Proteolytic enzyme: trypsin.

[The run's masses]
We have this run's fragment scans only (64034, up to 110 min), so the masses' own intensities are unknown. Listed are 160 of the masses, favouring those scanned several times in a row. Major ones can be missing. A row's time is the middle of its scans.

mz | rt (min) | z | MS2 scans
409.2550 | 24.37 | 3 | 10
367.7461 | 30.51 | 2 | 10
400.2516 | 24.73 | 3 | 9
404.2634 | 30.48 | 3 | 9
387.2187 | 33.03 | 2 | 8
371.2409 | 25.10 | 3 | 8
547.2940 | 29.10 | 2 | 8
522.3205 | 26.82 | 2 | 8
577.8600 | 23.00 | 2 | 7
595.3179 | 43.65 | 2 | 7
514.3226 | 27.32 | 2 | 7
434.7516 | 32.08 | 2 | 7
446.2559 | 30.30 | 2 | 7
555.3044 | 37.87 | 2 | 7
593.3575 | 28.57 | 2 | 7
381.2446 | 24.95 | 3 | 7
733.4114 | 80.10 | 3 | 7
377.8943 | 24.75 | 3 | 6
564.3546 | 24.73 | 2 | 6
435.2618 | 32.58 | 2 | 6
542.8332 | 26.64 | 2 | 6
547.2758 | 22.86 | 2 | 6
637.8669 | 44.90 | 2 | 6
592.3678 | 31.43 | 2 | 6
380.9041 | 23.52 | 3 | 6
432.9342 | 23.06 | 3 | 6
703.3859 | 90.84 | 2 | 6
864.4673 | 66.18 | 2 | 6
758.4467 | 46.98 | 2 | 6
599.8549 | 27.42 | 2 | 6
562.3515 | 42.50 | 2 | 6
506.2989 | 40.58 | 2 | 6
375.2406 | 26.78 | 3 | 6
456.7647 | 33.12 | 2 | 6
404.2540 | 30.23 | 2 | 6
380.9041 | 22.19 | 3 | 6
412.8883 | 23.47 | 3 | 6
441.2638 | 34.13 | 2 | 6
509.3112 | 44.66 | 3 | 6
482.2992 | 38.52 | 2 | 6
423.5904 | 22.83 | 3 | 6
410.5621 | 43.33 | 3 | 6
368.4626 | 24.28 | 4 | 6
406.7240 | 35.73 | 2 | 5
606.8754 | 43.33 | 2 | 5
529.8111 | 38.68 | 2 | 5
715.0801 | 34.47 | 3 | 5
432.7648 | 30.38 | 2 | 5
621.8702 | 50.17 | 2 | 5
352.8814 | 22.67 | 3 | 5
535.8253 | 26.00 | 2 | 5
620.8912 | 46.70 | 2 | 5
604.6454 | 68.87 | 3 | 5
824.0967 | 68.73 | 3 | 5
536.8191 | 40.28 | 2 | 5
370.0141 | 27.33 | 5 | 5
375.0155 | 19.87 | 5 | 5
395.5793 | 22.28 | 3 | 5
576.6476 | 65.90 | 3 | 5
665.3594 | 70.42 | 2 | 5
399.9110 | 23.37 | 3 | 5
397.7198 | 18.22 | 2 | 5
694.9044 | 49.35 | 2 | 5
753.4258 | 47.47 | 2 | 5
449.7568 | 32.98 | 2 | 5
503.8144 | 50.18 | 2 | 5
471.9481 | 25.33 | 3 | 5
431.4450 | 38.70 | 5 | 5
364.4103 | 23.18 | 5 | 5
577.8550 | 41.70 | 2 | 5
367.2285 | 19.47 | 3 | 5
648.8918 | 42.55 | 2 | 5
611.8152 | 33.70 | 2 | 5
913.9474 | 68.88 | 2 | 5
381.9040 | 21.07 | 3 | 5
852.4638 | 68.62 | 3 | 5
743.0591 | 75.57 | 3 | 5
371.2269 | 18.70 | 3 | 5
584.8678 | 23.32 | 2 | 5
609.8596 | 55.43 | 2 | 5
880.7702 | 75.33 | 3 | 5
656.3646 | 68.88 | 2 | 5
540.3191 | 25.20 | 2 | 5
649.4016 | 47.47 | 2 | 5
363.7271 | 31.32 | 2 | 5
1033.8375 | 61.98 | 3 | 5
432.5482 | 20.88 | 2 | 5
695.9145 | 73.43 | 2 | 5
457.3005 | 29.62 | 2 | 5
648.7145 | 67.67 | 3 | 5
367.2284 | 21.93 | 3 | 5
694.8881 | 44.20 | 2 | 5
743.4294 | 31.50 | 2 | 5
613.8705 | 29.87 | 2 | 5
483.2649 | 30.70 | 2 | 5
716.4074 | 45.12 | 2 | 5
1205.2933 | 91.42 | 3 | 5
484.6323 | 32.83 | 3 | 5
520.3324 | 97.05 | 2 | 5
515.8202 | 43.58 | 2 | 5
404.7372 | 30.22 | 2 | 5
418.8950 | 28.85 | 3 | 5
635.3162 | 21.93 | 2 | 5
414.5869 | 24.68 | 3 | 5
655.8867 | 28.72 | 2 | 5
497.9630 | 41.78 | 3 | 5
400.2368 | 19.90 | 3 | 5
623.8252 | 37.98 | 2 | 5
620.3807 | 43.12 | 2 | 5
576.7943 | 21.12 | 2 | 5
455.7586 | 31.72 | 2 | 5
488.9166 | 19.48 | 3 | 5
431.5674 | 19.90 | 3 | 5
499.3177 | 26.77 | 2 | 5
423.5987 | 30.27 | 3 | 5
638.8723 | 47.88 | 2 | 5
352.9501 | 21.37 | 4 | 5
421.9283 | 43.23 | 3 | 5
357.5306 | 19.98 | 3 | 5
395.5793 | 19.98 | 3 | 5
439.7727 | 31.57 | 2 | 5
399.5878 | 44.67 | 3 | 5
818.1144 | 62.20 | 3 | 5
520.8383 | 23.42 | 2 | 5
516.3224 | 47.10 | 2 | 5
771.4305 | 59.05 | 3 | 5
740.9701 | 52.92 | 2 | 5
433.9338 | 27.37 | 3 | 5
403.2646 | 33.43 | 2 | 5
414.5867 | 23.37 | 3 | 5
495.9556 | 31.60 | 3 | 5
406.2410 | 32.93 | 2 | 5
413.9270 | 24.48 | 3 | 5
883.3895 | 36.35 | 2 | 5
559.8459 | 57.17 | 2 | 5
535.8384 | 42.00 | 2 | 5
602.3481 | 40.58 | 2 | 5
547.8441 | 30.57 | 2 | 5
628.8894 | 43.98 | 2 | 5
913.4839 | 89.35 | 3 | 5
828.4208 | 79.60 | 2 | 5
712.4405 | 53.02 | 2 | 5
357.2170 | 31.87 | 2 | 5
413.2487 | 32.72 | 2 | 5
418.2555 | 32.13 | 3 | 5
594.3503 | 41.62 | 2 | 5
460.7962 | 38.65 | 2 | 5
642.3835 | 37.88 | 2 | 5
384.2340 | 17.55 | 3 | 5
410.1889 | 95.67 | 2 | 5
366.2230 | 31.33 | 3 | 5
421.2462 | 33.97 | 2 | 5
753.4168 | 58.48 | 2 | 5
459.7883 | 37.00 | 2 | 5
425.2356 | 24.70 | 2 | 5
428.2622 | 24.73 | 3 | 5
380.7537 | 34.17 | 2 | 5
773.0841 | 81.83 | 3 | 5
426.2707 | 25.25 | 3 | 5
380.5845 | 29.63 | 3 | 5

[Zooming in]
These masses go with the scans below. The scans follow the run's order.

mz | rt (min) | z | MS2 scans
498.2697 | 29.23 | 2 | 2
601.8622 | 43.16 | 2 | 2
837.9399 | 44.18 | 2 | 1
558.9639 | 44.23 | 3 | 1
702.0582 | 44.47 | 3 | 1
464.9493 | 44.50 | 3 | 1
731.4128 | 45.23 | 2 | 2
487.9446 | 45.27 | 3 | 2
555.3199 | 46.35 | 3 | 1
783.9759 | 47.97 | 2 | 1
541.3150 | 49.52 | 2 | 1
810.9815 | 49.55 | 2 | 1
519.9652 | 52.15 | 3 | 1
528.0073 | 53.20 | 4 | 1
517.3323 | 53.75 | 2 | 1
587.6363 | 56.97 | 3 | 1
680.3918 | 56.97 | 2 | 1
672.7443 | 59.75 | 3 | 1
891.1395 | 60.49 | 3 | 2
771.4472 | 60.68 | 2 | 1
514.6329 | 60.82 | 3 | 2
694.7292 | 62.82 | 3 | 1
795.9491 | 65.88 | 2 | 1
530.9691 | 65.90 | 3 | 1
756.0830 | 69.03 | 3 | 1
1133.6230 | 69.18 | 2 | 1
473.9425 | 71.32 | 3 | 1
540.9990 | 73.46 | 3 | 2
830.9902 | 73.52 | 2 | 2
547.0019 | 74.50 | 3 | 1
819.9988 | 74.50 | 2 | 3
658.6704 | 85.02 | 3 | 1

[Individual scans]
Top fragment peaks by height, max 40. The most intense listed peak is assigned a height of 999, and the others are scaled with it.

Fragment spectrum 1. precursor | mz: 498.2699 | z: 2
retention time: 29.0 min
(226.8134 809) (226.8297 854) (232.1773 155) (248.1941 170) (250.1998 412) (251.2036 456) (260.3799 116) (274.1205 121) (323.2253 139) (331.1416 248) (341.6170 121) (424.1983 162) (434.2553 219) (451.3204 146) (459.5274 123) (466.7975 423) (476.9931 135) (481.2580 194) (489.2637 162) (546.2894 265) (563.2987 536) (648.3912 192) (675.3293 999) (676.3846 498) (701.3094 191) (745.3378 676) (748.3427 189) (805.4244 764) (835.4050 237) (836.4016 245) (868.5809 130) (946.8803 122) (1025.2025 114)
Potential peptides: no peptide assigned

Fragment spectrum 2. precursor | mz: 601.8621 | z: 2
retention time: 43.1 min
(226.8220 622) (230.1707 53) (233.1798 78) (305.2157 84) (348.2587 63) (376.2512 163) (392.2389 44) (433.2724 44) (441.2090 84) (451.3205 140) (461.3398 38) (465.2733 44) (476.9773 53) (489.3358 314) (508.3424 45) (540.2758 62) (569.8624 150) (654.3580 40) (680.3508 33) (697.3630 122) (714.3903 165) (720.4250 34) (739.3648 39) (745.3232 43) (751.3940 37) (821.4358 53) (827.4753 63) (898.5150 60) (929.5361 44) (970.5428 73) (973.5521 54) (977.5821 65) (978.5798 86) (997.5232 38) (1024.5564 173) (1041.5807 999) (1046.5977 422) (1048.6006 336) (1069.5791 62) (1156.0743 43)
Potential peptides: {"(tmtpro)-ALPTNQVR": "very likely, 90%"}
Matched peaks: 714.3903 is y6 | 827.4753 is y7 | 376.2512 is b1 | 489.3358 is b2 | 929.5361 is b6 | 697.3630 is y6-NH3 | 348.2587 is a1 | 461.3398 is a2 | 305.2157 is tag ion

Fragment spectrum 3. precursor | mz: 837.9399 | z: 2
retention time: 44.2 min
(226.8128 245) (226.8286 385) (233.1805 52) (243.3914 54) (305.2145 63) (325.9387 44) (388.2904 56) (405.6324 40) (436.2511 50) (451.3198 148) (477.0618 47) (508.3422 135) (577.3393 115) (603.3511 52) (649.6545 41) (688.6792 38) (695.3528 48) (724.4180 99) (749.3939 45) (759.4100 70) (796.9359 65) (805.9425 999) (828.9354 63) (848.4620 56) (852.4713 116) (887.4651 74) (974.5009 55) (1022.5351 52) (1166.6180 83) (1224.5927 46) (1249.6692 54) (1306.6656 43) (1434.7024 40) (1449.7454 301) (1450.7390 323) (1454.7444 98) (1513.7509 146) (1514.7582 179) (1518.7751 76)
Potential peptides: {"(tmtpro)-GM(ox)WQQSEGK(tmtpro)": "very likely, 90%"}
Matched peaks: 451.3198 is y1 | 508.3422 is y2 | 724.4180 is y4 | 852.4713 is y5 | 1166.6180 is y7 | 695.3528 is b3 | 759.4100 is b4-CH4SO | 887.4651 is b5-CH4SO | 974.5009 is b6-CH4SO | 805.9425 is p-CH4SO 2+ | 828.9354 is p-H2O 2+ | 305.2145 is tag ion

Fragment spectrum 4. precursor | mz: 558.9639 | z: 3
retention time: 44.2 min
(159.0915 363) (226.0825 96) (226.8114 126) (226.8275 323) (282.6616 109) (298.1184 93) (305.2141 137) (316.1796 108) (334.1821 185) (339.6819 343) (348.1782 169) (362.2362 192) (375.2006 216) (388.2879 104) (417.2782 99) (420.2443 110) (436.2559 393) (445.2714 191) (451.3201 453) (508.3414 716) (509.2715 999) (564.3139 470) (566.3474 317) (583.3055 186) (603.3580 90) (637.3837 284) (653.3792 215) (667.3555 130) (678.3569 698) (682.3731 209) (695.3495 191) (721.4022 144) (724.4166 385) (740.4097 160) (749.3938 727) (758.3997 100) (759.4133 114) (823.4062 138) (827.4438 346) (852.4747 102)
The same neutral mass as scan 3, at another charge and at about the same time. The peaks in common include scan 3's b3, y1, y2, y4 and y5.
Potential peptides: {"(tmtpro)-GM(ox)WQQSEGK(tmtpro)": "near certain, 99%"}
Matched peaks: 451.3201 is y1 | 508.3414 is y2 | 637.3837 is y3 | 724.4166 is y4 | 852.4747 is y5 | 362.2362 is b1 | 509.2715 is b2 | 695.3495 is b3 | 823.4062 is b4 | 445.2714 is b2-CH4SO | 759.4133 is b4-CH4SO | 667.3555 is a3 | 159.0915 is imm. W | 305.2141 is tag ion

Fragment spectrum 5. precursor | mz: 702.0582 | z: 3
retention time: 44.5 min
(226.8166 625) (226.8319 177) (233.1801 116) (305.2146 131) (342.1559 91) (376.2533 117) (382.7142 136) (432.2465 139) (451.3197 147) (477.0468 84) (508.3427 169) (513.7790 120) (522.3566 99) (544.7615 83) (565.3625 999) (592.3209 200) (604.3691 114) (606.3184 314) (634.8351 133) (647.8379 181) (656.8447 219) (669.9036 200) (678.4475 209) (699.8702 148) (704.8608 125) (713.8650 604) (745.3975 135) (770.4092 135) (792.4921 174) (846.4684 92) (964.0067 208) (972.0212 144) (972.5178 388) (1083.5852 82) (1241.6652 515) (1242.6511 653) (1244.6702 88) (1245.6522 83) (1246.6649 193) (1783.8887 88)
Potential peptides: {"(tmtpro)-RSSEVYGQTNIGGK(tmtpro)": "near certain, 99%"}
Matched peaks: 451.3197 is y1 | 508.3427 is y2 | 565.3625 is y3 | 678.4475 is y4 | 792.4921 is y5 | 1241.6652 is y9 | 382.7142 is b4 2+ | 432.2465 is b5 2+ | 513.7790 is b6 2+ | 1083.5852 is b7 | 606.3184 is b8 2+ | 656.8447 is b9 2+ | 713.8650 is b10 2+ | 770.4092 is b11 2+ | 846.4684 is b5-NH3 | 647.8379 is b9-H2O 2+ | 704.8608 is b10-H2O 2+ | 305.2146 is tag ion

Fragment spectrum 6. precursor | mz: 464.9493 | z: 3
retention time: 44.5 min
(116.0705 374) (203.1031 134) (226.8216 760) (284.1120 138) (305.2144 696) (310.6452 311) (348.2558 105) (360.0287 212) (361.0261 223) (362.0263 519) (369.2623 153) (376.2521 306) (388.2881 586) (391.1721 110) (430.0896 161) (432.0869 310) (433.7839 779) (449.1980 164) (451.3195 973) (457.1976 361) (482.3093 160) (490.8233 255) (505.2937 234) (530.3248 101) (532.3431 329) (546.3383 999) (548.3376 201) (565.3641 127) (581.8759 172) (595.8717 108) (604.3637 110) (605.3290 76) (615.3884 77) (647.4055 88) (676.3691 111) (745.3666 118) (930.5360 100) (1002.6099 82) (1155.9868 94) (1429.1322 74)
Potential peptides: {"(tmtpro)-K(tmtpro)EPQVSP": "very likely, 90%"}
Matched peaks: 116.0705 is y1 | 203.1031 is y2 | 369.2623 is b1 2+ | 433.7839 is b2 2+ | 482.3093 is b3 2+ | 546.3383 is b4 2+ | 595.8717 is b5 2+ | 305.2144 is tag ion

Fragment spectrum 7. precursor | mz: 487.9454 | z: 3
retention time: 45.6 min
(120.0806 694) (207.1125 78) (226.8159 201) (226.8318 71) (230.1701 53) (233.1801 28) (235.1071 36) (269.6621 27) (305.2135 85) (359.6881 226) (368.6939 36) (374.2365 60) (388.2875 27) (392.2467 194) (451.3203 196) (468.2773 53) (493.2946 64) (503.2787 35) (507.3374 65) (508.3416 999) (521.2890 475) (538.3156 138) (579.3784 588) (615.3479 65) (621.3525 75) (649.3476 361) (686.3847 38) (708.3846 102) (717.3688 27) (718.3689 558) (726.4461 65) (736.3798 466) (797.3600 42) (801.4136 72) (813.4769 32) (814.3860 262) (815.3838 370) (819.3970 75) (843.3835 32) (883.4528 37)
Potential peptides: {"(tmtpro)-SEQSFAGK(tmtpro)": "near certain, 99%"}
Matched peaks: 451.3203 is y1 | 508.3416 is y2 | 579.3784 is y3 | 726.4461 is y4 | 813.4769 is y5 | 392.2467 is b1 | 521.2890 is b2 | 649.3476 is b3 | 736.3798 is b4 | 883.4528 is b5 | 503.2787 is b2-H2O | 718.3689 is b4-H2O | 493.2946 is a2 | 621.3525 is a3 | 708.3846 is a4 | 207.1125 is SF-CO internal | 235.1071 is SF internal | 120.0806 is imm. F | 305.2135 is tag ion

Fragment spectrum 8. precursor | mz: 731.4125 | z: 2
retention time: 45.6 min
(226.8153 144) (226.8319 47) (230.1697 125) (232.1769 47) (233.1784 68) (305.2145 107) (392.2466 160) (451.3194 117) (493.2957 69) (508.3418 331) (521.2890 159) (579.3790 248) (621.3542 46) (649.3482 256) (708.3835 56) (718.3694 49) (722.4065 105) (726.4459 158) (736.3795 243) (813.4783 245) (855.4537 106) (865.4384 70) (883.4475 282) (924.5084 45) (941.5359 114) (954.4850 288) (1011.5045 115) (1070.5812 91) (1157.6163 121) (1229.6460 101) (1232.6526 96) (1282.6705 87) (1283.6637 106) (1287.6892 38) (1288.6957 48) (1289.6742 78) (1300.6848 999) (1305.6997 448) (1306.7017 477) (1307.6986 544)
Same neutral mass as scan 7, at another charge and at about the same time. Recurring here: scan 7's b3, b4, b5, y1, y2, y3, y4 and y5.
Potential peptides: {"(tmtpro)-SEQSFAGK(tmtpro)": "near certain, 99%"}
Matched peaks: 451.3194 is y1 | 508.3418 is y2 | 579.3790 is y3 | 726.4459 is y4 | 813.4783 is y5 | 941.5359 is y6 | 1070.5812 is y7 | 392.2466 is b1 | 521.2890 is b2 | 649.3482 is b3 | 736.3795 is b4 | 883.4475 is b5 | 954.4850 is b6 | 1011.5045 is b7 | 924.5084 is y6-NH3 | 718.3694 is b4-H2O | 865.4384 is b5-H2O | 493.2957 is a2 | 621.3542 is a3 | 708.3835 is a4 | 855.4537 is a5 | 722.4065 is p-H2O 2+ | 305.2145 is tag ion

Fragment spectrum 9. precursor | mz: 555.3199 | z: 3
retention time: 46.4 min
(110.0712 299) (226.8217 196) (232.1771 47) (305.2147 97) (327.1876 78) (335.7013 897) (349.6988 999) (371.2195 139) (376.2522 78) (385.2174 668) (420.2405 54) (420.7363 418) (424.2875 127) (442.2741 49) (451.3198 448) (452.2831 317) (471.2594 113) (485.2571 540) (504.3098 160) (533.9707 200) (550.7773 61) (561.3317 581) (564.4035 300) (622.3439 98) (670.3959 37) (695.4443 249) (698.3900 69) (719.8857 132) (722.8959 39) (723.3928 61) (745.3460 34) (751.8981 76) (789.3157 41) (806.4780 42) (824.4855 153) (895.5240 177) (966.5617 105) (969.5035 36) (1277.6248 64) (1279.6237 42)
Potential peptides: {"(tmtpro)-AQGHAAEMLK(tmtpro)": "near certain, 99%"}
Matched peaks: 451.3198 is y1 | 564.4035 is y2 | 695.4443 is y3 | 824.4855 is y4 | 895.5240 is y5 | 966.5617 is y6 | 376.2522 is b1 | 504.3098 is b2 | 561.3317 is b3 | 698.3900 is b4 | 349.6988 is b4 2+ | 385.2174 is b5 2+ | 420.7363 is b6 2+ | 969.5035 is b7 | 485.2571 is b7 2+ | 550.7773 is b8 2+ | 806.4780 is y4-H2O | 670.3959 is a4 | 110.0712 is imm. H | 305.2147 is tag ion

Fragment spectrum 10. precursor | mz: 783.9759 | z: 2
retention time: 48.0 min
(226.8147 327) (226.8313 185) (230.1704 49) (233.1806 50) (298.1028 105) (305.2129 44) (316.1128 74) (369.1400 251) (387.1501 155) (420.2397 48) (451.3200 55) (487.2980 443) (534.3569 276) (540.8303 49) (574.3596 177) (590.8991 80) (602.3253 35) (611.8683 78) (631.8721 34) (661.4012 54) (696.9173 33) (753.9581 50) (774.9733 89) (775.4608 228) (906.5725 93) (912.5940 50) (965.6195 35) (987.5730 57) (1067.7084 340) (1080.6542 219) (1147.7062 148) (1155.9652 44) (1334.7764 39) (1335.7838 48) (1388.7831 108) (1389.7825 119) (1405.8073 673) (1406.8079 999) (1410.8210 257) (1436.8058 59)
Potential peptides: {"(tmtpro)-DLK(tmtpro)DAAVAR": "near certain, 99%"}
Matched peaks: 487.2980 is y5 | 602.3253 is y6 | 1147.7062 is y8 | 574.3596 is y8 2+ | 420.2397 is b1 | 965.6195 is b3 | 1080.6542 is b4 | 540.8303 is b4 2+ | 611.8683 is b6 2+ | 661.4012 is b7 2+ | 696.9173 is b8 2+ | 774.9733 is p-H2O 2+ | 775.4608 is p-NH3 2+ | 305.2129 is tag ion

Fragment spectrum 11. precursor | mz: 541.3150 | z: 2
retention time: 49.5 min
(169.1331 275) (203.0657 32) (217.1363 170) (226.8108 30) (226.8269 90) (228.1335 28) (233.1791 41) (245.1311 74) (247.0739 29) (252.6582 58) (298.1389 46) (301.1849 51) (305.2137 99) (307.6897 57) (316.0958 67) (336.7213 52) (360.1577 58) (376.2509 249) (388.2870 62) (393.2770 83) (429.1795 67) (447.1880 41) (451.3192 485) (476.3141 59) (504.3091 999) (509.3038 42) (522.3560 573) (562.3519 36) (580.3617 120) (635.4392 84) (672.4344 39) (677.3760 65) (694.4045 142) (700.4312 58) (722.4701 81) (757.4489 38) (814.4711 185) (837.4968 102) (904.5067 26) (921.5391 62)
Potential peptides: {"LMDSIAK(tmtpro)": "near certain, 99%"}
Matched peaks: 451.3192 is y1 | 522.3560 is y2 | 635.4392 is y3 | 722.4701 is y4 | 837.4968 is y5 | 245.1311 is b2 | 360.1577 is b3 | 447.1880 is b4 | 429.1795 is b4-H2O | 217.1363 is a2 | 305.2137 is tag ion

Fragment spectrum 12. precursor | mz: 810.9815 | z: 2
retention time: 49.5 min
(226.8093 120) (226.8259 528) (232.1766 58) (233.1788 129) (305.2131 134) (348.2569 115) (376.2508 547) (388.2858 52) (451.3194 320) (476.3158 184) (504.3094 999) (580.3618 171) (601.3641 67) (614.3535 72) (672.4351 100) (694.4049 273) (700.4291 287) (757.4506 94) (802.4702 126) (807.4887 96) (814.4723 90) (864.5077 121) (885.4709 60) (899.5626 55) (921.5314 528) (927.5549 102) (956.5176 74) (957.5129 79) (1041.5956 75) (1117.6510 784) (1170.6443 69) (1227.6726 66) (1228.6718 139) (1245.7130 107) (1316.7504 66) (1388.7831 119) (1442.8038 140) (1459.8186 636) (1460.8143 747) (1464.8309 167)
Potential peptides: {"(tmtpro)-AQPVGGLNEK(tmtpro)": "near certain, 99%"}
Matched peaks: 451.3194 is y1 | 580.3618 is y2 | 694.4049 is y3 | 807.4887 is y4 | 864.5077 is y5 | 921.5314 is y6 | 1117.6510 is y8 | 1245.7130 is y9 | 376.2508 is b1 | 504.3094 is b2 | 601.3641 is b3 | 700.4291 is b4 | 757.4506 is b5 | 814.4723 is b6 | 927.5549 is b7 | 1041.5956 is b8 | 1170.6443 is b9 | 614.3535 is y9-H2O 2+ | 348.2569 is a1 | 476.3158 is a2 | 672.4351 is a4 | 899.5626 is a7 | 802.4702 is p-NH3 2+ | 305.2131 is tag ion

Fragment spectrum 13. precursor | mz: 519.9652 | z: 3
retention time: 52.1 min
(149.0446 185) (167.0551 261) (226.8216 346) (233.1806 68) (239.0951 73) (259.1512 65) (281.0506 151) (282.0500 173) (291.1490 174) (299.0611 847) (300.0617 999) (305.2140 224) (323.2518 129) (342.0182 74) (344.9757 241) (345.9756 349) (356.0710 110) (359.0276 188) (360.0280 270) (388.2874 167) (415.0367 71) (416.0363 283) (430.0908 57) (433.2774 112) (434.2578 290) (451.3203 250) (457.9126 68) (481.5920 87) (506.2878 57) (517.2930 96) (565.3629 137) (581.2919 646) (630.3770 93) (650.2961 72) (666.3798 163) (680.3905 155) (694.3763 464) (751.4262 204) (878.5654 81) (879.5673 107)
Potential peptides: {"(tmtpro)-EM(ox)IIADNK(tmtpro)": "near certain, 99%"}
Matched peaks: 451.3203 is y1 | 565.3629 is y2 | 680.3905 is y3 | 751.4262 is y4 | 434.2578 is b1 | 581.2919 is b2 | 694.3763 is b3 | 517.2930 is b2-CH4SO | 630.3770 is b3-CH4SO | 666.3798 is a3 | 305.2140 is tag ion

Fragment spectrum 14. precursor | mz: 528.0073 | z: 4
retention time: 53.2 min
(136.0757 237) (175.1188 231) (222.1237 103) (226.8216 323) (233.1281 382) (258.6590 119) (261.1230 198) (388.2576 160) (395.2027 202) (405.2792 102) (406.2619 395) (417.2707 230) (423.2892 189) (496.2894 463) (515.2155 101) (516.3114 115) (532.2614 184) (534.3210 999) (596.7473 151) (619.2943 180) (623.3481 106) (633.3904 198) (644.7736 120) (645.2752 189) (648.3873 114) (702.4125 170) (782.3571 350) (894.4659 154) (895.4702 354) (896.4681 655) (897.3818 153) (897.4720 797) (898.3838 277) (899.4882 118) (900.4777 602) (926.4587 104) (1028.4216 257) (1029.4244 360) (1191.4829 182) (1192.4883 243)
Potential peptides: {"(tmtpro)-TQVSTPYMDYSHGYR": "near certain, 99%"}
Matched peaks: 175.1188 is y1 | 395.2027 is y3 | 532.2614 is y4 | 619.2943 is y5 | 782.3571 is y6 | 897.3818 is y7 | 1028.4216 is y8 | 1191.4829 is y9 | 644.7736 is y10 2+ | 406.2619 is b1 | 534.3210 is b2 | 633.3904 is b3 | 516.3114 is b2-H2O | 702.4125 is b4-H2O | 136.0757 is imm. Y | 645.2752 is y10 2+ isotope | 1192.4883 is y9 isotope

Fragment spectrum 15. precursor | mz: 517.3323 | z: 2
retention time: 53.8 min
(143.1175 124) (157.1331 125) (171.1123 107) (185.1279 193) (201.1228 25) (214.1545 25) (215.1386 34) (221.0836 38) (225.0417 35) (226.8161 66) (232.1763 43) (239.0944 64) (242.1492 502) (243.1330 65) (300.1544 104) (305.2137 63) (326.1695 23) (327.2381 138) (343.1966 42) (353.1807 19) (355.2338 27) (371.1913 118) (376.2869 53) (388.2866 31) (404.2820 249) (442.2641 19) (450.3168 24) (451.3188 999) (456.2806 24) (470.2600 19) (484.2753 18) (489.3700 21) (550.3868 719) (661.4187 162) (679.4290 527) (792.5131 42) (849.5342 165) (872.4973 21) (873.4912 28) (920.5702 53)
Potential peptides: {"IAGLEVK(tmtpro)": "near certain, 99%"}
Matched peaks: 451.3188 is y1 | 550.3868 is y2 | 679.4290 is y3 | 792.5131 is y4 | 849.5342 is y5 | 920.5702 is y6 | 185.1279 is b2 | 242.1492 is b3 | 355.2338 is b4 | 484.2753 is b5 | 661.4187 is y3-H2O | 157.1331 is a2 | 214.1545 is a3 | 327.2381 is a4 | 456.2806 is a5 | 143.1175 is GL-CO internal | 171.1123 is GL internal | 215.1386 is LE-CO internal | 243.1330 is LE internal | 300.1544 is GLE internal | 371.1913 is AGLE internal | 305.2137 is tag ion

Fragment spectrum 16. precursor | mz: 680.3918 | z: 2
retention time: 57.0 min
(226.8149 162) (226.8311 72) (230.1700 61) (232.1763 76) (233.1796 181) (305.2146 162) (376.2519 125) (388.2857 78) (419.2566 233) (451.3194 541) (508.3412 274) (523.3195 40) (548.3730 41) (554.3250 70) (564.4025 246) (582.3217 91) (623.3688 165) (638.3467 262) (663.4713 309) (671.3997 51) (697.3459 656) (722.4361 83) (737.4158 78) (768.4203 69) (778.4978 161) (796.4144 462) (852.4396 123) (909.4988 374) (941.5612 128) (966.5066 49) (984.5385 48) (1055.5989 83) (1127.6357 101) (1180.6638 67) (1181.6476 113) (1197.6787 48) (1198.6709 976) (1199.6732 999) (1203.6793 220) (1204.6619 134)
Potential peptides: {"(tmtpro)-AFDVN(deam)GK(tmtpro)": "near certain, 99%"}
Matched peaks: 451.3194 is y1 | 508.3412 is y2 | 623.3688 is y3 | 722.4361 is y4 | 984.5385 is y6 | 376.2519 is b1 | 523.3195 is b2 | 638.3467 is b3 | 737.4158 is b4 | 852.4396 is b5 | 305.2146 is tag ion

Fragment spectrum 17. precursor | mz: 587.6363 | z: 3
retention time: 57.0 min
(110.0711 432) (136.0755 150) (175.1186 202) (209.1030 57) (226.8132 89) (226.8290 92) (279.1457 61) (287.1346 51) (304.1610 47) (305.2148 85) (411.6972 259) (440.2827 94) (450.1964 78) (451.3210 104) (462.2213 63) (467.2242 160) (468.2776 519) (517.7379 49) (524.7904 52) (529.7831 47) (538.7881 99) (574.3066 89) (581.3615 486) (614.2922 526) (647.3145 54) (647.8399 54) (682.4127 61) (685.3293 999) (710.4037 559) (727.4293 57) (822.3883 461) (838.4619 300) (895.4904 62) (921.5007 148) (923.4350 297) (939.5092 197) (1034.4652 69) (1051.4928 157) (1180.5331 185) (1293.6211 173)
Potential peptides: {"(tmtpro)-YLEQTHAFYER": "near certain, 99%"}
Matched peaks: 175.1186 is y1 | 304.1610 is y2 | 467.2242 is y3 | 614.2922 is y4 | 685.3293 is y5 | 822.3883 is y6 | 411.6972 is y6 2+ | 923.4350 is y7 | 462.2213 is y7 2+ | 1051.4928 is y8 | 1180.5331 is y9 | 1293.6211 is y10 | 647.3145 is y10 2+ | 468.2776 is b1 | 581.3615 is b2 | 710.4037 is b3 | 838.4619 is b4 | 939.5092 is b5 | 538.7881 is b6 2+ | 574.3066 is b7 2+ | 647.8399 is b8 2+ | 287.1346 is y2-NH3 | 450.1964 is y3-NH3 | 1034.4652 is y8-NH3 | 517.7379 is y8-NH3 2+ | 921.5007 is b5-H2O | 529.7831 is b6-H2O 2+ | 440.2827 is a1 | 682.4127 is a3 | 209.1030 is HA internal | 110.0711 is imm. H | 136.0755 is imm. Y | 305.2148 is tag ion

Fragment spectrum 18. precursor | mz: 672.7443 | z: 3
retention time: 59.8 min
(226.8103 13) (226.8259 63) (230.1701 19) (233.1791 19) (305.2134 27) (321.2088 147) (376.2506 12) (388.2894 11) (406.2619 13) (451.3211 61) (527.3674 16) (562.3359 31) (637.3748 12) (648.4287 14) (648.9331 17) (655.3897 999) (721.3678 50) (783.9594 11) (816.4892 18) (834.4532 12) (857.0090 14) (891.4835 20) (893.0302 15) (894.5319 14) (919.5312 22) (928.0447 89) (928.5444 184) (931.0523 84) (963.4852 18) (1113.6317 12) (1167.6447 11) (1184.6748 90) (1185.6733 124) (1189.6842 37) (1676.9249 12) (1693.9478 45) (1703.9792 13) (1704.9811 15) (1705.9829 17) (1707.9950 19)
Potential peptides: {"(tmtpro)-TEADLEGLK(tmtpro)K(tmtpro)": "very likely, 90%"}
Matched peaks: 451.3211 is y1 | 527.3674 is y4 2+ | 648.4287 is y6 2+ | 406.2619 is b1 | 721.3678 is b4 | 834.4532 is b5 | 305.2134 is tag ion | 648.9331 is y6 2+ isotope

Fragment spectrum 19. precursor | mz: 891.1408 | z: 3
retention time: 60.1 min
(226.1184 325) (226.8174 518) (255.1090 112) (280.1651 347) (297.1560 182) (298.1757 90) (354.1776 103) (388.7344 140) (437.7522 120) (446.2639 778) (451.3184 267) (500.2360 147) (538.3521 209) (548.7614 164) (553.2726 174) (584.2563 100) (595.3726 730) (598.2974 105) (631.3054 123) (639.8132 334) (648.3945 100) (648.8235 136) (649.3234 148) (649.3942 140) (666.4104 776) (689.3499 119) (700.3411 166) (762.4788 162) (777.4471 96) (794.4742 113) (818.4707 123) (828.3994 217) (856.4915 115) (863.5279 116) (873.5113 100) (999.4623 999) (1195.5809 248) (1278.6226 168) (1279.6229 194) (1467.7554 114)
Potential peptides: {"SQTVHFQGNPVTVANSIPQAGSK(tmtpro)": "near certain, 99%"}
Matched peaks: 451.3184 is y1 | 538.3521 is y2 | 595.3726 is y3 | 666.4104 is y4 | 794.4742 is y5 | 446.2639 is y6 2+ | 553.2726 is b5 | 700.3411 is b6 | 828.3994 is b7 | 999.4623 is b9 | 500.2360 is b9 2+ | 548.7614 is b10 2+ | 1195.5809 is b11 | 598.2974 is b11 2+ | 648.8235 is b12 2+ | 648.3945 is y4-H2O | 777.4471 is y5-NH3 | 388.7344 is y5-H2O 2+ | 873.5113 is y6-H2O | 437.7522 is y6-NH3 2+ | 1278.6226 is b12-H2O | 639.8132 is b12-H2O 2+ | 689.3499 is b13-H2O 2+ | 226.1184 is PQ internal | 280.1651 is PVT-H2O internal | 297.1560 is PQA internal | 298.1757 is PVT internal | 354.1776 is PQAG internal | 649.3234 is b12 2+ isotope | 1279.6229 is b12-H2O isotope

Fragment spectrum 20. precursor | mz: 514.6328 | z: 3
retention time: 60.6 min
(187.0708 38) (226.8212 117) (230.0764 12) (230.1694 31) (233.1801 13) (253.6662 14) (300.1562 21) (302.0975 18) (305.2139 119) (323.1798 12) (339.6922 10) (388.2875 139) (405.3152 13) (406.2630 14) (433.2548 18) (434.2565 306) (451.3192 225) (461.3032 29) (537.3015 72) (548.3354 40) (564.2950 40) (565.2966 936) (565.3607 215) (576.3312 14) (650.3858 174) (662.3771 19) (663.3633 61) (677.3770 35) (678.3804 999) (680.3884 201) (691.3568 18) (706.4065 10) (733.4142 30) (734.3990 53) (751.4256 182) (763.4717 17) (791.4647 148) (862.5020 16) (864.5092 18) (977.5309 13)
Relative to scan 13, the neutral mass is about 16.00 Da lighter. Shared peaks include that scan's b1, y1, y2, y3 and y4. Moved by the same mass: that scan's b2 to 565.2966, b3 to 678.3804.
Potential peptides: {"(tmtpro)-EMIIADNK(tmtpro)": "near certain, 99%"}
Matched peaks: 451.3192 is y1 | 565.3607 is y2 | 680.3884 is y3 | 751.4256 is y4 | 864.5092 is y5 | 434.2565 is b1 | 565.2966 is b2 | 678.3804 is b3 | 791.4647 is b4 | 862.5020 is b5 | 977.5309 is b6 | 548.3354 is y2-NH3 | 662.3771 is y3-H2O | 663.3633 is y3-NH3 | 733.4142 is y4-H2O | 734.3990 is y4-NH3 | 406.2630 is a1 | 537.3015 is a2 | 650.3858 is a3 | 763.4717 is a4 | 187.0708 is AD internal | 230.0764 is DN internal | 300.1562 is IAD internal | 305.2139 is tag ion

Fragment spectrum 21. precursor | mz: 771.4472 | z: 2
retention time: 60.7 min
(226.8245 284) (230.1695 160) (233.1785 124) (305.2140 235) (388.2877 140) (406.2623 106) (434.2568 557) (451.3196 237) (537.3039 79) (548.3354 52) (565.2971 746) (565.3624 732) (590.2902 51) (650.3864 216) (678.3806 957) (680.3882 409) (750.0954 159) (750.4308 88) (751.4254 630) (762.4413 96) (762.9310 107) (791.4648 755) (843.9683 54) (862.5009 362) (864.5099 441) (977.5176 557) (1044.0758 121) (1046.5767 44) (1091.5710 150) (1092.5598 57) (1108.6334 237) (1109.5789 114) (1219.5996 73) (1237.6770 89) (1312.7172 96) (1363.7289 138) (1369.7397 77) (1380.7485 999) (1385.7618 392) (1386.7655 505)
The same neutral mass as scan 20, in a different charge state and at about the same time. Recurring here: that scan's b3, b4, b5, y1, y2, y3, y4 and y5.
Potential peptides: {"(tmtpro)-EMIIADNK(tmtpro)": "near certain, 99%"}
Matched peaks: 451.3196 is y1 | 565.3624 is y2 | 680.3882 is y3 | 751.4254 is y4 | 864.5099 is y5 | 1108.6334 is y7 | 434.2568 is b1 | 565.2971 is b2 | 678.3806 is b3 | 791.4648 is b4 | 862.5009 is b5 | 1091.5710 is b7 | 548.3354 is y2-NH3 | 406.2623 is a1 | 537.3039 is a2 | 650.3864 is a3 | 762.4413 is p-H2O 2+ | 762.9310 is p-NH3 2+ | 305.2140 is tag ion

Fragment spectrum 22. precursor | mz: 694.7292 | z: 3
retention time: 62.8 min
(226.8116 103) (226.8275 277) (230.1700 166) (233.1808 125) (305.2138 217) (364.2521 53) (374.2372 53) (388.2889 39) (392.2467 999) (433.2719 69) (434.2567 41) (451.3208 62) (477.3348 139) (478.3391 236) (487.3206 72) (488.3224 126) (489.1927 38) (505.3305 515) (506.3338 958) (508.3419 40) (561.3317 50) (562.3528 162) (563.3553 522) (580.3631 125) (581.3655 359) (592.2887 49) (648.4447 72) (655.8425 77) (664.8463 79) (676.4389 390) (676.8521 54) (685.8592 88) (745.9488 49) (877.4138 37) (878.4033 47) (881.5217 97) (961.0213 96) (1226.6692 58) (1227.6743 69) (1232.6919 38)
Potential peptides: unassigned

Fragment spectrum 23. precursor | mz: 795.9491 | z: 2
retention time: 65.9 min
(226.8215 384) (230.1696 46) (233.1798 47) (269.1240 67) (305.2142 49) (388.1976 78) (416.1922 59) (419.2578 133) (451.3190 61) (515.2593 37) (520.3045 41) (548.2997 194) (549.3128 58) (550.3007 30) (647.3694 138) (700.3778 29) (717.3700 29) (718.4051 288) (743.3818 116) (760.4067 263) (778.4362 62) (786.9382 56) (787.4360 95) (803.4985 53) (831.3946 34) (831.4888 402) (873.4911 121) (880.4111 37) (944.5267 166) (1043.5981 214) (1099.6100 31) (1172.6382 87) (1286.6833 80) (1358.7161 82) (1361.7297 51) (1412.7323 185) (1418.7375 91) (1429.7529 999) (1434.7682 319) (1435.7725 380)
Potential peptides: {"(tmtpro)-NEVALPNGFVAR": "near certain, 99%"}
Matched peaks: 549.3128 is y5 | 760.4067 is y7 | 873.4911 is y8 | 944.5267 is y9 | 1043.5981 is y10 | 1172.6382 is y11 | 419.2578 is b1 | 548.2997 is b2 | 647.3694 is b3 | 718.4051 is b4 | 831.4888 is b5 | 1099.6100 is b8 | 743.3818 is y7-NH3 | 520.3045 is a2 | 803.4985 is a5 | 786.9382 is p-H2O 2+ | 787.4360 is p-NH3 2+ | 269.1240 is PNG internal | 416.1922 is PNGF internal | 515.2593 is PNGFV internal | 305.2142 is tag ion

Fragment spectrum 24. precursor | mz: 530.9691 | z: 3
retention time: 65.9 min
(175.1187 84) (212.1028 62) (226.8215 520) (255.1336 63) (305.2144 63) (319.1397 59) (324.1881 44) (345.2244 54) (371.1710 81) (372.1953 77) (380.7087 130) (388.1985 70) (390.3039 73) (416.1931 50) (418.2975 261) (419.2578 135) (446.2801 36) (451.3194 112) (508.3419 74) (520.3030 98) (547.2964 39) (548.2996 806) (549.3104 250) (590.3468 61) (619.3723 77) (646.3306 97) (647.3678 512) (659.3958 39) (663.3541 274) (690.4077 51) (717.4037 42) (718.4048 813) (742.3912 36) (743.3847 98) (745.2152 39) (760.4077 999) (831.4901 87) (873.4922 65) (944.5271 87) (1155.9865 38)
The same neutral mass as scan 23, at another charge and at about the same time. Recurring here: scan 23's b2, b3, b4, b5, y5, y7, y8 and y9.
Potential peptides: {"(tmtpro)-NEVALPNGFVAR": "near certain, 99%"}
Matched peaks: 175.1187 is y1 | 345.2244 is y3 | 549.3104 is y5 | 663.3541 is y6 | 760.4077 is y7 | 380.7087 is y7 2+ | 873.4922 is y8 | 944.5271 is y9 | 419.2578 is b1 | 548.2996 is b2 | 647.3678 is b3 | 718.4048 is b4 | 831.4901 is b5 | 646.3306 is y6-NH3 | 743.3847 is y7-NH3 | 372.1953 is y7-NH3 2+ | 520.3030 is a2 | 619.3723 is a3 | 690.4077 is a4 | 212.1028 is PN internal | 319.1397 is NGF internal | 416.1931 is PNGF internal | 305.2144 is tag ion

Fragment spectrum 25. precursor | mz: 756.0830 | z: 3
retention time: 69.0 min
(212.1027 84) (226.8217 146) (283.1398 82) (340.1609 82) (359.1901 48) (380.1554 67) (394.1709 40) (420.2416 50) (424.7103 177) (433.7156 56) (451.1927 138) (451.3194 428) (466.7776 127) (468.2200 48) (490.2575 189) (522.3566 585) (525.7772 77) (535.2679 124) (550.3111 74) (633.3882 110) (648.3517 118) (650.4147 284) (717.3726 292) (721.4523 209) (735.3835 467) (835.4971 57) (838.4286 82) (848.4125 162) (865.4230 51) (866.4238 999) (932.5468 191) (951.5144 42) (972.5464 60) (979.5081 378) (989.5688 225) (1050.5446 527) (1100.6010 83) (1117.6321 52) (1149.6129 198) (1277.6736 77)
Potential peptides: {"(tmtpro)-DDLSMIAVQGPNAQAK(tmtpro)": "near certain, 99%"}
Matched peaks: 451.3194 is y1 | 522.3566 is y2 | 650.4147 is y3 | 721.4523 is y4 | 835.4971 is y5 | 932.5468 is y6 | 466.7776 is y6 2+ | 989.5688 is y7 | 1117.6321 is y8 | 420.2416 is b1 | 535.2679 is b2 | 648.3517 is b3 | 735.3835 is b4 | 866.4238 is b5 | 979.5081 is b6 | 1050.5446 is b7 | 1149.6129 is b8 | 1277.6736 is b9 | 633.3882 is y3-NH3 | 972.5464 is y7-NH3 | 1100.6010 is y8-NH3 | 717.3726 is b4-H2O | 848.4125 is b5-H2O | 838.4286 is a5 | 951.5144 is a6 | 212.1027 is PN internal | 283.1398 is QGP internal | 340.1609 is GPNA internal

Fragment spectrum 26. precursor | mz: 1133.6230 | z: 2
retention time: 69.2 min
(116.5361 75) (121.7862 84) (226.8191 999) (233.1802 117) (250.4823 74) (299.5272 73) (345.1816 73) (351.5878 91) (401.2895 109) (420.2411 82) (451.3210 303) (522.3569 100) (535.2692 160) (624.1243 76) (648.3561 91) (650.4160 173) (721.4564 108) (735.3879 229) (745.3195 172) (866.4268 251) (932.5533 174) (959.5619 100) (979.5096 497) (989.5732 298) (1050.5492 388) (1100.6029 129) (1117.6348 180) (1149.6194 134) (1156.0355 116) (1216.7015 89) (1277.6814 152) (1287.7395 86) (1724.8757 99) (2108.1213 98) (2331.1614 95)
The same neutral mass as scan 25, in a different charge state and at about the same time. Recurring here: scan 25's b9, y1, y2, y3, y4, y6, y7 and y8.
Potential peptides: {"(tmtpro)-DDLSMIAVQGPNAQAK(tmtpro)": "near certain, 99%"}
Matched peaks: 451.3210 is y1 | 522.3569 is y2 | 650.4160 is y3 | 721.4564 is y4 | 932.5533 is y6 | 989.5732 is y7 | 1117.6348 is y8 | 1216.7015 is y9 | 1287.7395 is y10 | 420.2411 is b1 | 535.2692 is b2 | 648.3561 is b3 | 735.3879 is b4 | 866.4268 is b5 | 979.5096 is b6 | 1050.5492 is b7 | 1149.6194 is b8 | 1277.6814 is b9 | 1100.6029 is y8-NH3

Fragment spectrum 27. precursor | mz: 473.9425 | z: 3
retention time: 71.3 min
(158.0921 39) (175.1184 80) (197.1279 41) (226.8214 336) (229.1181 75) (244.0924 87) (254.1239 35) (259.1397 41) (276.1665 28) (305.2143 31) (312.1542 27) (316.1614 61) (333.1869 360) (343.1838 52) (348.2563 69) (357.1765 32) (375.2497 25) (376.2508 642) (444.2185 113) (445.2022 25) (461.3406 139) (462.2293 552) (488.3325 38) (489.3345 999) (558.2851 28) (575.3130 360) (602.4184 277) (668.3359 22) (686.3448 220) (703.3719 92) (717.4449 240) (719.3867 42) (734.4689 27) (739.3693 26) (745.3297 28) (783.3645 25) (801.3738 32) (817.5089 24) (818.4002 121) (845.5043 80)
Potential peptides: {"(tmtpro)-AILDQLEGTR": "near certain, 99%"}
Matched peaks: 175.1184 is y1 | 276.1665 is y2 | 333.1869 is y3 | 462.2293 is y4 | 575.3130 is y5 | 703.3719 is y6 | 818.4002 is y7 | 376.2508 is b1 | 489.3345 is b2 | 602.4184 is b3 | 717.4449 is b4 | 845.5043 is b5 | 158.0921 is y1-NH3 | 259.1397 is y2-NH3 | 316.1614 is y3-NH3 | 444.2185 is y4-H2O | 445.2022 is y4-NH3 | 558.2851 is y5-NH3 | 686.3448 is y6-NH3 | 343.1838 is y6-H2O 2+ | 801.3738 is y7-NH3 | 348.2563 is a1 | 461.3406 is a2 | 817.5089 is a5 | 229.1181 is LD internal | 244.0924 is DQ internal | 357.1765 is LDQ internal | 305.2143 is tag ion

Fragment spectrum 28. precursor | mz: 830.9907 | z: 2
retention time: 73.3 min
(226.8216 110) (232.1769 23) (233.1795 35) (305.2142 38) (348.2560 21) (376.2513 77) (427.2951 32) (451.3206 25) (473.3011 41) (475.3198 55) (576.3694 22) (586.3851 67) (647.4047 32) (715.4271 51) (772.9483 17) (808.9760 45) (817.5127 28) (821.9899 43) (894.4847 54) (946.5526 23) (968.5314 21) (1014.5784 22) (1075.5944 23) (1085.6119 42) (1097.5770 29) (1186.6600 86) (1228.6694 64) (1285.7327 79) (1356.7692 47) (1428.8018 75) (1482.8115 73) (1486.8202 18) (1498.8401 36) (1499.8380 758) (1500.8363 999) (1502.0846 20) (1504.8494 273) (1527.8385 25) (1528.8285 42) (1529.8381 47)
Potential peptides: {"(tmtpro)-AVTAAVEELK(tmtpro) and a sodium ion in place of a proton (+21.982 Da), position not fixed by the fragments": "very likely, 90%"}
Matched peaks: 451.3206 is y1 | 715.4271 is y3 | 1014.5784 is y6 | 1085.6119 is y7 | 1186.6600 is y8 | 1285.7327 is y9 | 376.2513 is b1 | 475.3198 is b2 | 576.3694 is b3 | 647.4047 is b4 | 817.5127 is b6 | 946.5526 is b7 | 1097.5770 is b8 | 348.2560 is a1 | 821.9899 is p-H2O 2+ | 305.2142 is tag ion

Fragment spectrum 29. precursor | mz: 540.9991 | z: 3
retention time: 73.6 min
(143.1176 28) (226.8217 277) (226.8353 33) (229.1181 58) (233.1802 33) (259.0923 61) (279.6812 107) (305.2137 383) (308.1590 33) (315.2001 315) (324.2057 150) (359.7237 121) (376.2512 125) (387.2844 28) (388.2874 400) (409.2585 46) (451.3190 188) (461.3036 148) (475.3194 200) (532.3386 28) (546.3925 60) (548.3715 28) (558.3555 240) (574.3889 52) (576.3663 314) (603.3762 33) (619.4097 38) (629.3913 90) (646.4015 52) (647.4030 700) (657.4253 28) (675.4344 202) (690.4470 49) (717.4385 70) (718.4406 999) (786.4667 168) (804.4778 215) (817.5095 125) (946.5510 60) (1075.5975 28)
Potential peptides: unidentified

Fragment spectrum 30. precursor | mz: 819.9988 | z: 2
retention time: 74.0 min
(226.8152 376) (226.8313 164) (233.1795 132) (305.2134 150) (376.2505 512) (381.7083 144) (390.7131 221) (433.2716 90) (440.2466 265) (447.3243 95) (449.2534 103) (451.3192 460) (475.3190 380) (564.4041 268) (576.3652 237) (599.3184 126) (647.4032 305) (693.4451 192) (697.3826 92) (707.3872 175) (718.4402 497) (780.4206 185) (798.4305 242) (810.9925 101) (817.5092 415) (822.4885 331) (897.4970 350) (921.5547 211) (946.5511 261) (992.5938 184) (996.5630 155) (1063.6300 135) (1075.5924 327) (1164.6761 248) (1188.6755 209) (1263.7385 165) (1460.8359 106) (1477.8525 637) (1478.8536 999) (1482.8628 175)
Relative to scan 28, the neutral mass is about 21.98 Da lighter. The peaks in common include that scan's b1, b2, b3, b4, b6, b7 and y1. Shifted by that mass: scan 28's b8 to 1075.5924, y3 to 693.4451, y6 to 992.5938, y7 to 1063.6300, y8 to 1164.6761.
Potential peptides: {"(tmtpro)-AVTAAVEELK(tmtpro)": "near certain, 99%"}
Matched peaks: 451.3192 is y1 | 564.4041 is y2 | 693.4451 is y3 | 822.4885 is y4 | 921.5547 is y5 | 992.5938 is y6 | 1063.6300 is y7 | 1164.6761 is y8 | 1263.7385 is y9 | 376.2505 is b1 | 475.3190 is b2 | 576.3652 is b3 | 647.4032 is b4 | 718.4402 is b5 | 817.5092 is b6 | 946.5511 is b7 | 1075.5924 is b8 | 1188.6755 is b9 | 447.3243 is a2 | 810.9925 is p-H2O 2+ | 305.2134 is tag ion

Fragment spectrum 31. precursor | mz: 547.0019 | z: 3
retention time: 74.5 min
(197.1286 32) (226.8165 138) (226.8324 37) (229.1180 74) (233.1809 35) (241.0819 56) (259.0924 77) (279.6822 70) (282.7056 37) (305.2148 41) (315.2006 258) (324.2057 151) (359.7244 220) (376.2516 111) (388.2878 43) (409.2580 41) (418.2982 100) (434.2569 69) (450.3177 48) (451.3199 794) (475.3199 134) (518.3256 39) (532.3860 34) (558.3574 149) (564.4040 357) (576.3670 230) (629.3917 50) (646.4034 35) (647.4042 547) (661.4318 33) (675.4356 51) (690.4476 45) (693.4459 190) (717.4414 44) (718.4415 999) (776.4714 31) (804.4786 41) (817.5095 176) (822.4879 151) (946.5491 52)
The same neutral mass as scan 30, at another charge and at about the same time. The peaks in common include that scan's b4, b5, b6, b7, y1, y2, y3 and y4.
Potential peptides: {"(tmtpro)-AVTAAVEELK(tmtpro)": "near certain, 99%"}
Matched peaks: 451.3199 is y1 | 564.4040 is y2 | 282.7056 is y2 2+ | 693.4459 is y3 | 822.4879 is y4 | 376.2516 is b1 | 475.3199 is b2 | 576.3670 is b3 | 647.4042 is b4 | 718.4415 is b5 | 817.5095 is b6 | 946.5491 is b7 | 675.4356 is y3-H2O | 804.4786 is y4-H2O | 558.3574 is b3-H2O | 629.3917 is b4-H2O | 690.4476 is a5 | 229.1180 is VE internal | 241.0819 is EE-H2O internal | 259.0924 is EE internal | 305.2148 is tag ion

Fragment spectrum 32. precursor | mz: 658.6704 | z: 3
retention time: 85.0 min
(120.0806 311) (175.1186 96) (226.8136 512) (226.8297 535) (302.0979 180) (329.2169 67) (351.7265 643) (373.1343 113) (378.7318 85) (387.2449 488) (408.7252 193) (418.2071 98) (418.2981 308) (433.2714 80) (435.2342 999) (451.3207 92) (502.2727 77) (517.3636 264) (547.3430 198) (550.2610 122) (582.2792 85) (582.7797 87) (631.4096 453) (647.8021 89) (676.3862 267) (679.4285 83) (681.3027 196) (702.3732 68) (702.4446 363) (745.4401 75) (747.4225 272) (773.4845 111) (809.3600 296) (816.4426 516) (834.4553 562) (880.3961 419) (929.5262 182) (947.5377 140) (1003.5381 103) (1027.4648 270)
Potential peptides: {"(tmtpro)-IEEASLFAQMDPYR": "near certain, 99%"}
Matched peaks: 175.1186 is y1 | 435.2342 is y3 | 550.2610 is y4 | 681.3027 is y5 | 809.3600 is y6 | 880.3961 is y7 | 1027.4648 is y8 | 418.2981 is b1 | 547.3430 is b2 | 676.3862 is b3 | 747.4225 is b4 | 834.4553 is b5 | 947.5377 is b6 | 418.2071 is y3-NH3 | 816.4426 is b5-H2O | 929.5262 is b6-H2O | 120.0806 is imm. F

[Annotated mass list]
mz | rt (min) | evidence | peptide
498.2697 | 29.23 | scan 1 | not assigned
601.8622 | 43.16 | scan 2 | (tmtpro)-ALPTNQVR
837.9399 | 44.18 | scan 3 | (tmtpro)-GM(ox)WQQSEGK(tmtpro)
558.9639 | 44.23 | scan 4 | (tmtpro)-GM(ox)WQQSEGK(tmtpro)
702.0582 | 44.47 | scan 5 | (tmtpro)-RSSEVYGQTNIGGK(tmtpro)
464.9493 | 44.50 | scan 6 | (tmtpro)-K(tmtpro)EPQVSP
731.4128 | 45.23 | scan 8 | (tmtpro)-SEQSFAGK(tmtpro)
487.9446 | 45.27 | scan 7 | (tmtpro)-SEQSFAGK(tmtpro)
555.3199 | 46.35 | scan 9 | (tmtpro)-AQGHAAEMLK(tmtpro)
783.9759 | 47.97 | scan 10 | (tmtpro)-DLK(tmtpro)DAAVAR
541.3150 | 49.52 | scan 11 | LMDSIAK(tmtpro)
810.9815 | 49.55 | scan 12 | (tmtpro)-AQPVGGLNEK(tmtpro)
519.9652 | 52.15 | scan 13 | (tmtpro)-EM(ox)IIADNK(tmtpro)
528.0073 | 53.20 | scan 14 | (tmtpro)-TQVSTPYMDYSHGYR
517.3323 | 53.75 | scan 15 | IAGLEVK(tmtpro)
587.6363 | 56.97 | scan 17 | (tmtpro)-YLEQTHAFYER
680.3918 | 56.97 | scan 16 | (tmtpro)-AFDVN(deam)GK(tmtpro)
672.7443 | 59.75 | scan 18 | (tmtpro)-TEADLEGLK(tmtpro)K(tmtpro)
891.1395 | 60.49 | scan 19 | SQTVHFQGNPVTVANSIPQAGSK(tmtpro)
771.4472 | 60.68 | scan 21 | (tmtpro)-EMIIADNK(tmtpro)
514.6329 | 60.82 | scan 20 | (tmtpro)-EMIIADNK(tmtpro)
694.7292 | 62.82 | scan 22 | not assigned
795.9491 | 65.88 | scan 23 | (tmtpro)-NEVALPNGFVAR
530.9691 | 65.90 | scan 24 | (tmtpro)-NEVALPNGFVAR
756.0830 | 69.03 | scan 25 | (tmtpro)-DDLSMIAVQGPNAQAK(tmtpro)
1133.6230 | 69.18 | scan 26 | (tmtpro)-DDLSMIAVQGPNAQAK(tmtpro)
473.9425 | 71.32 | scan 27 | (tmtpro)-AILDQLEGTR
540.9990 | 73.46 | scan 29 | not assigned
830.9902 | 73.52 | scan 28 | (tmtpro)-AVTAAVEELK(tmtpro) + a sodium ion in place of a proton (+21.982 Da) (site open)
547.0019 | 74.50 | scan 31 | (tmtpro)-AVTAAVEELK(tmtpro)
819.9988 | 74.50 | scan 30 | (tmtpro)-AVTAAVEELK(tmtpro)
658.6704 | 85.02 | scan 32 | (tmtpro)-IEEASLFAQMDPYR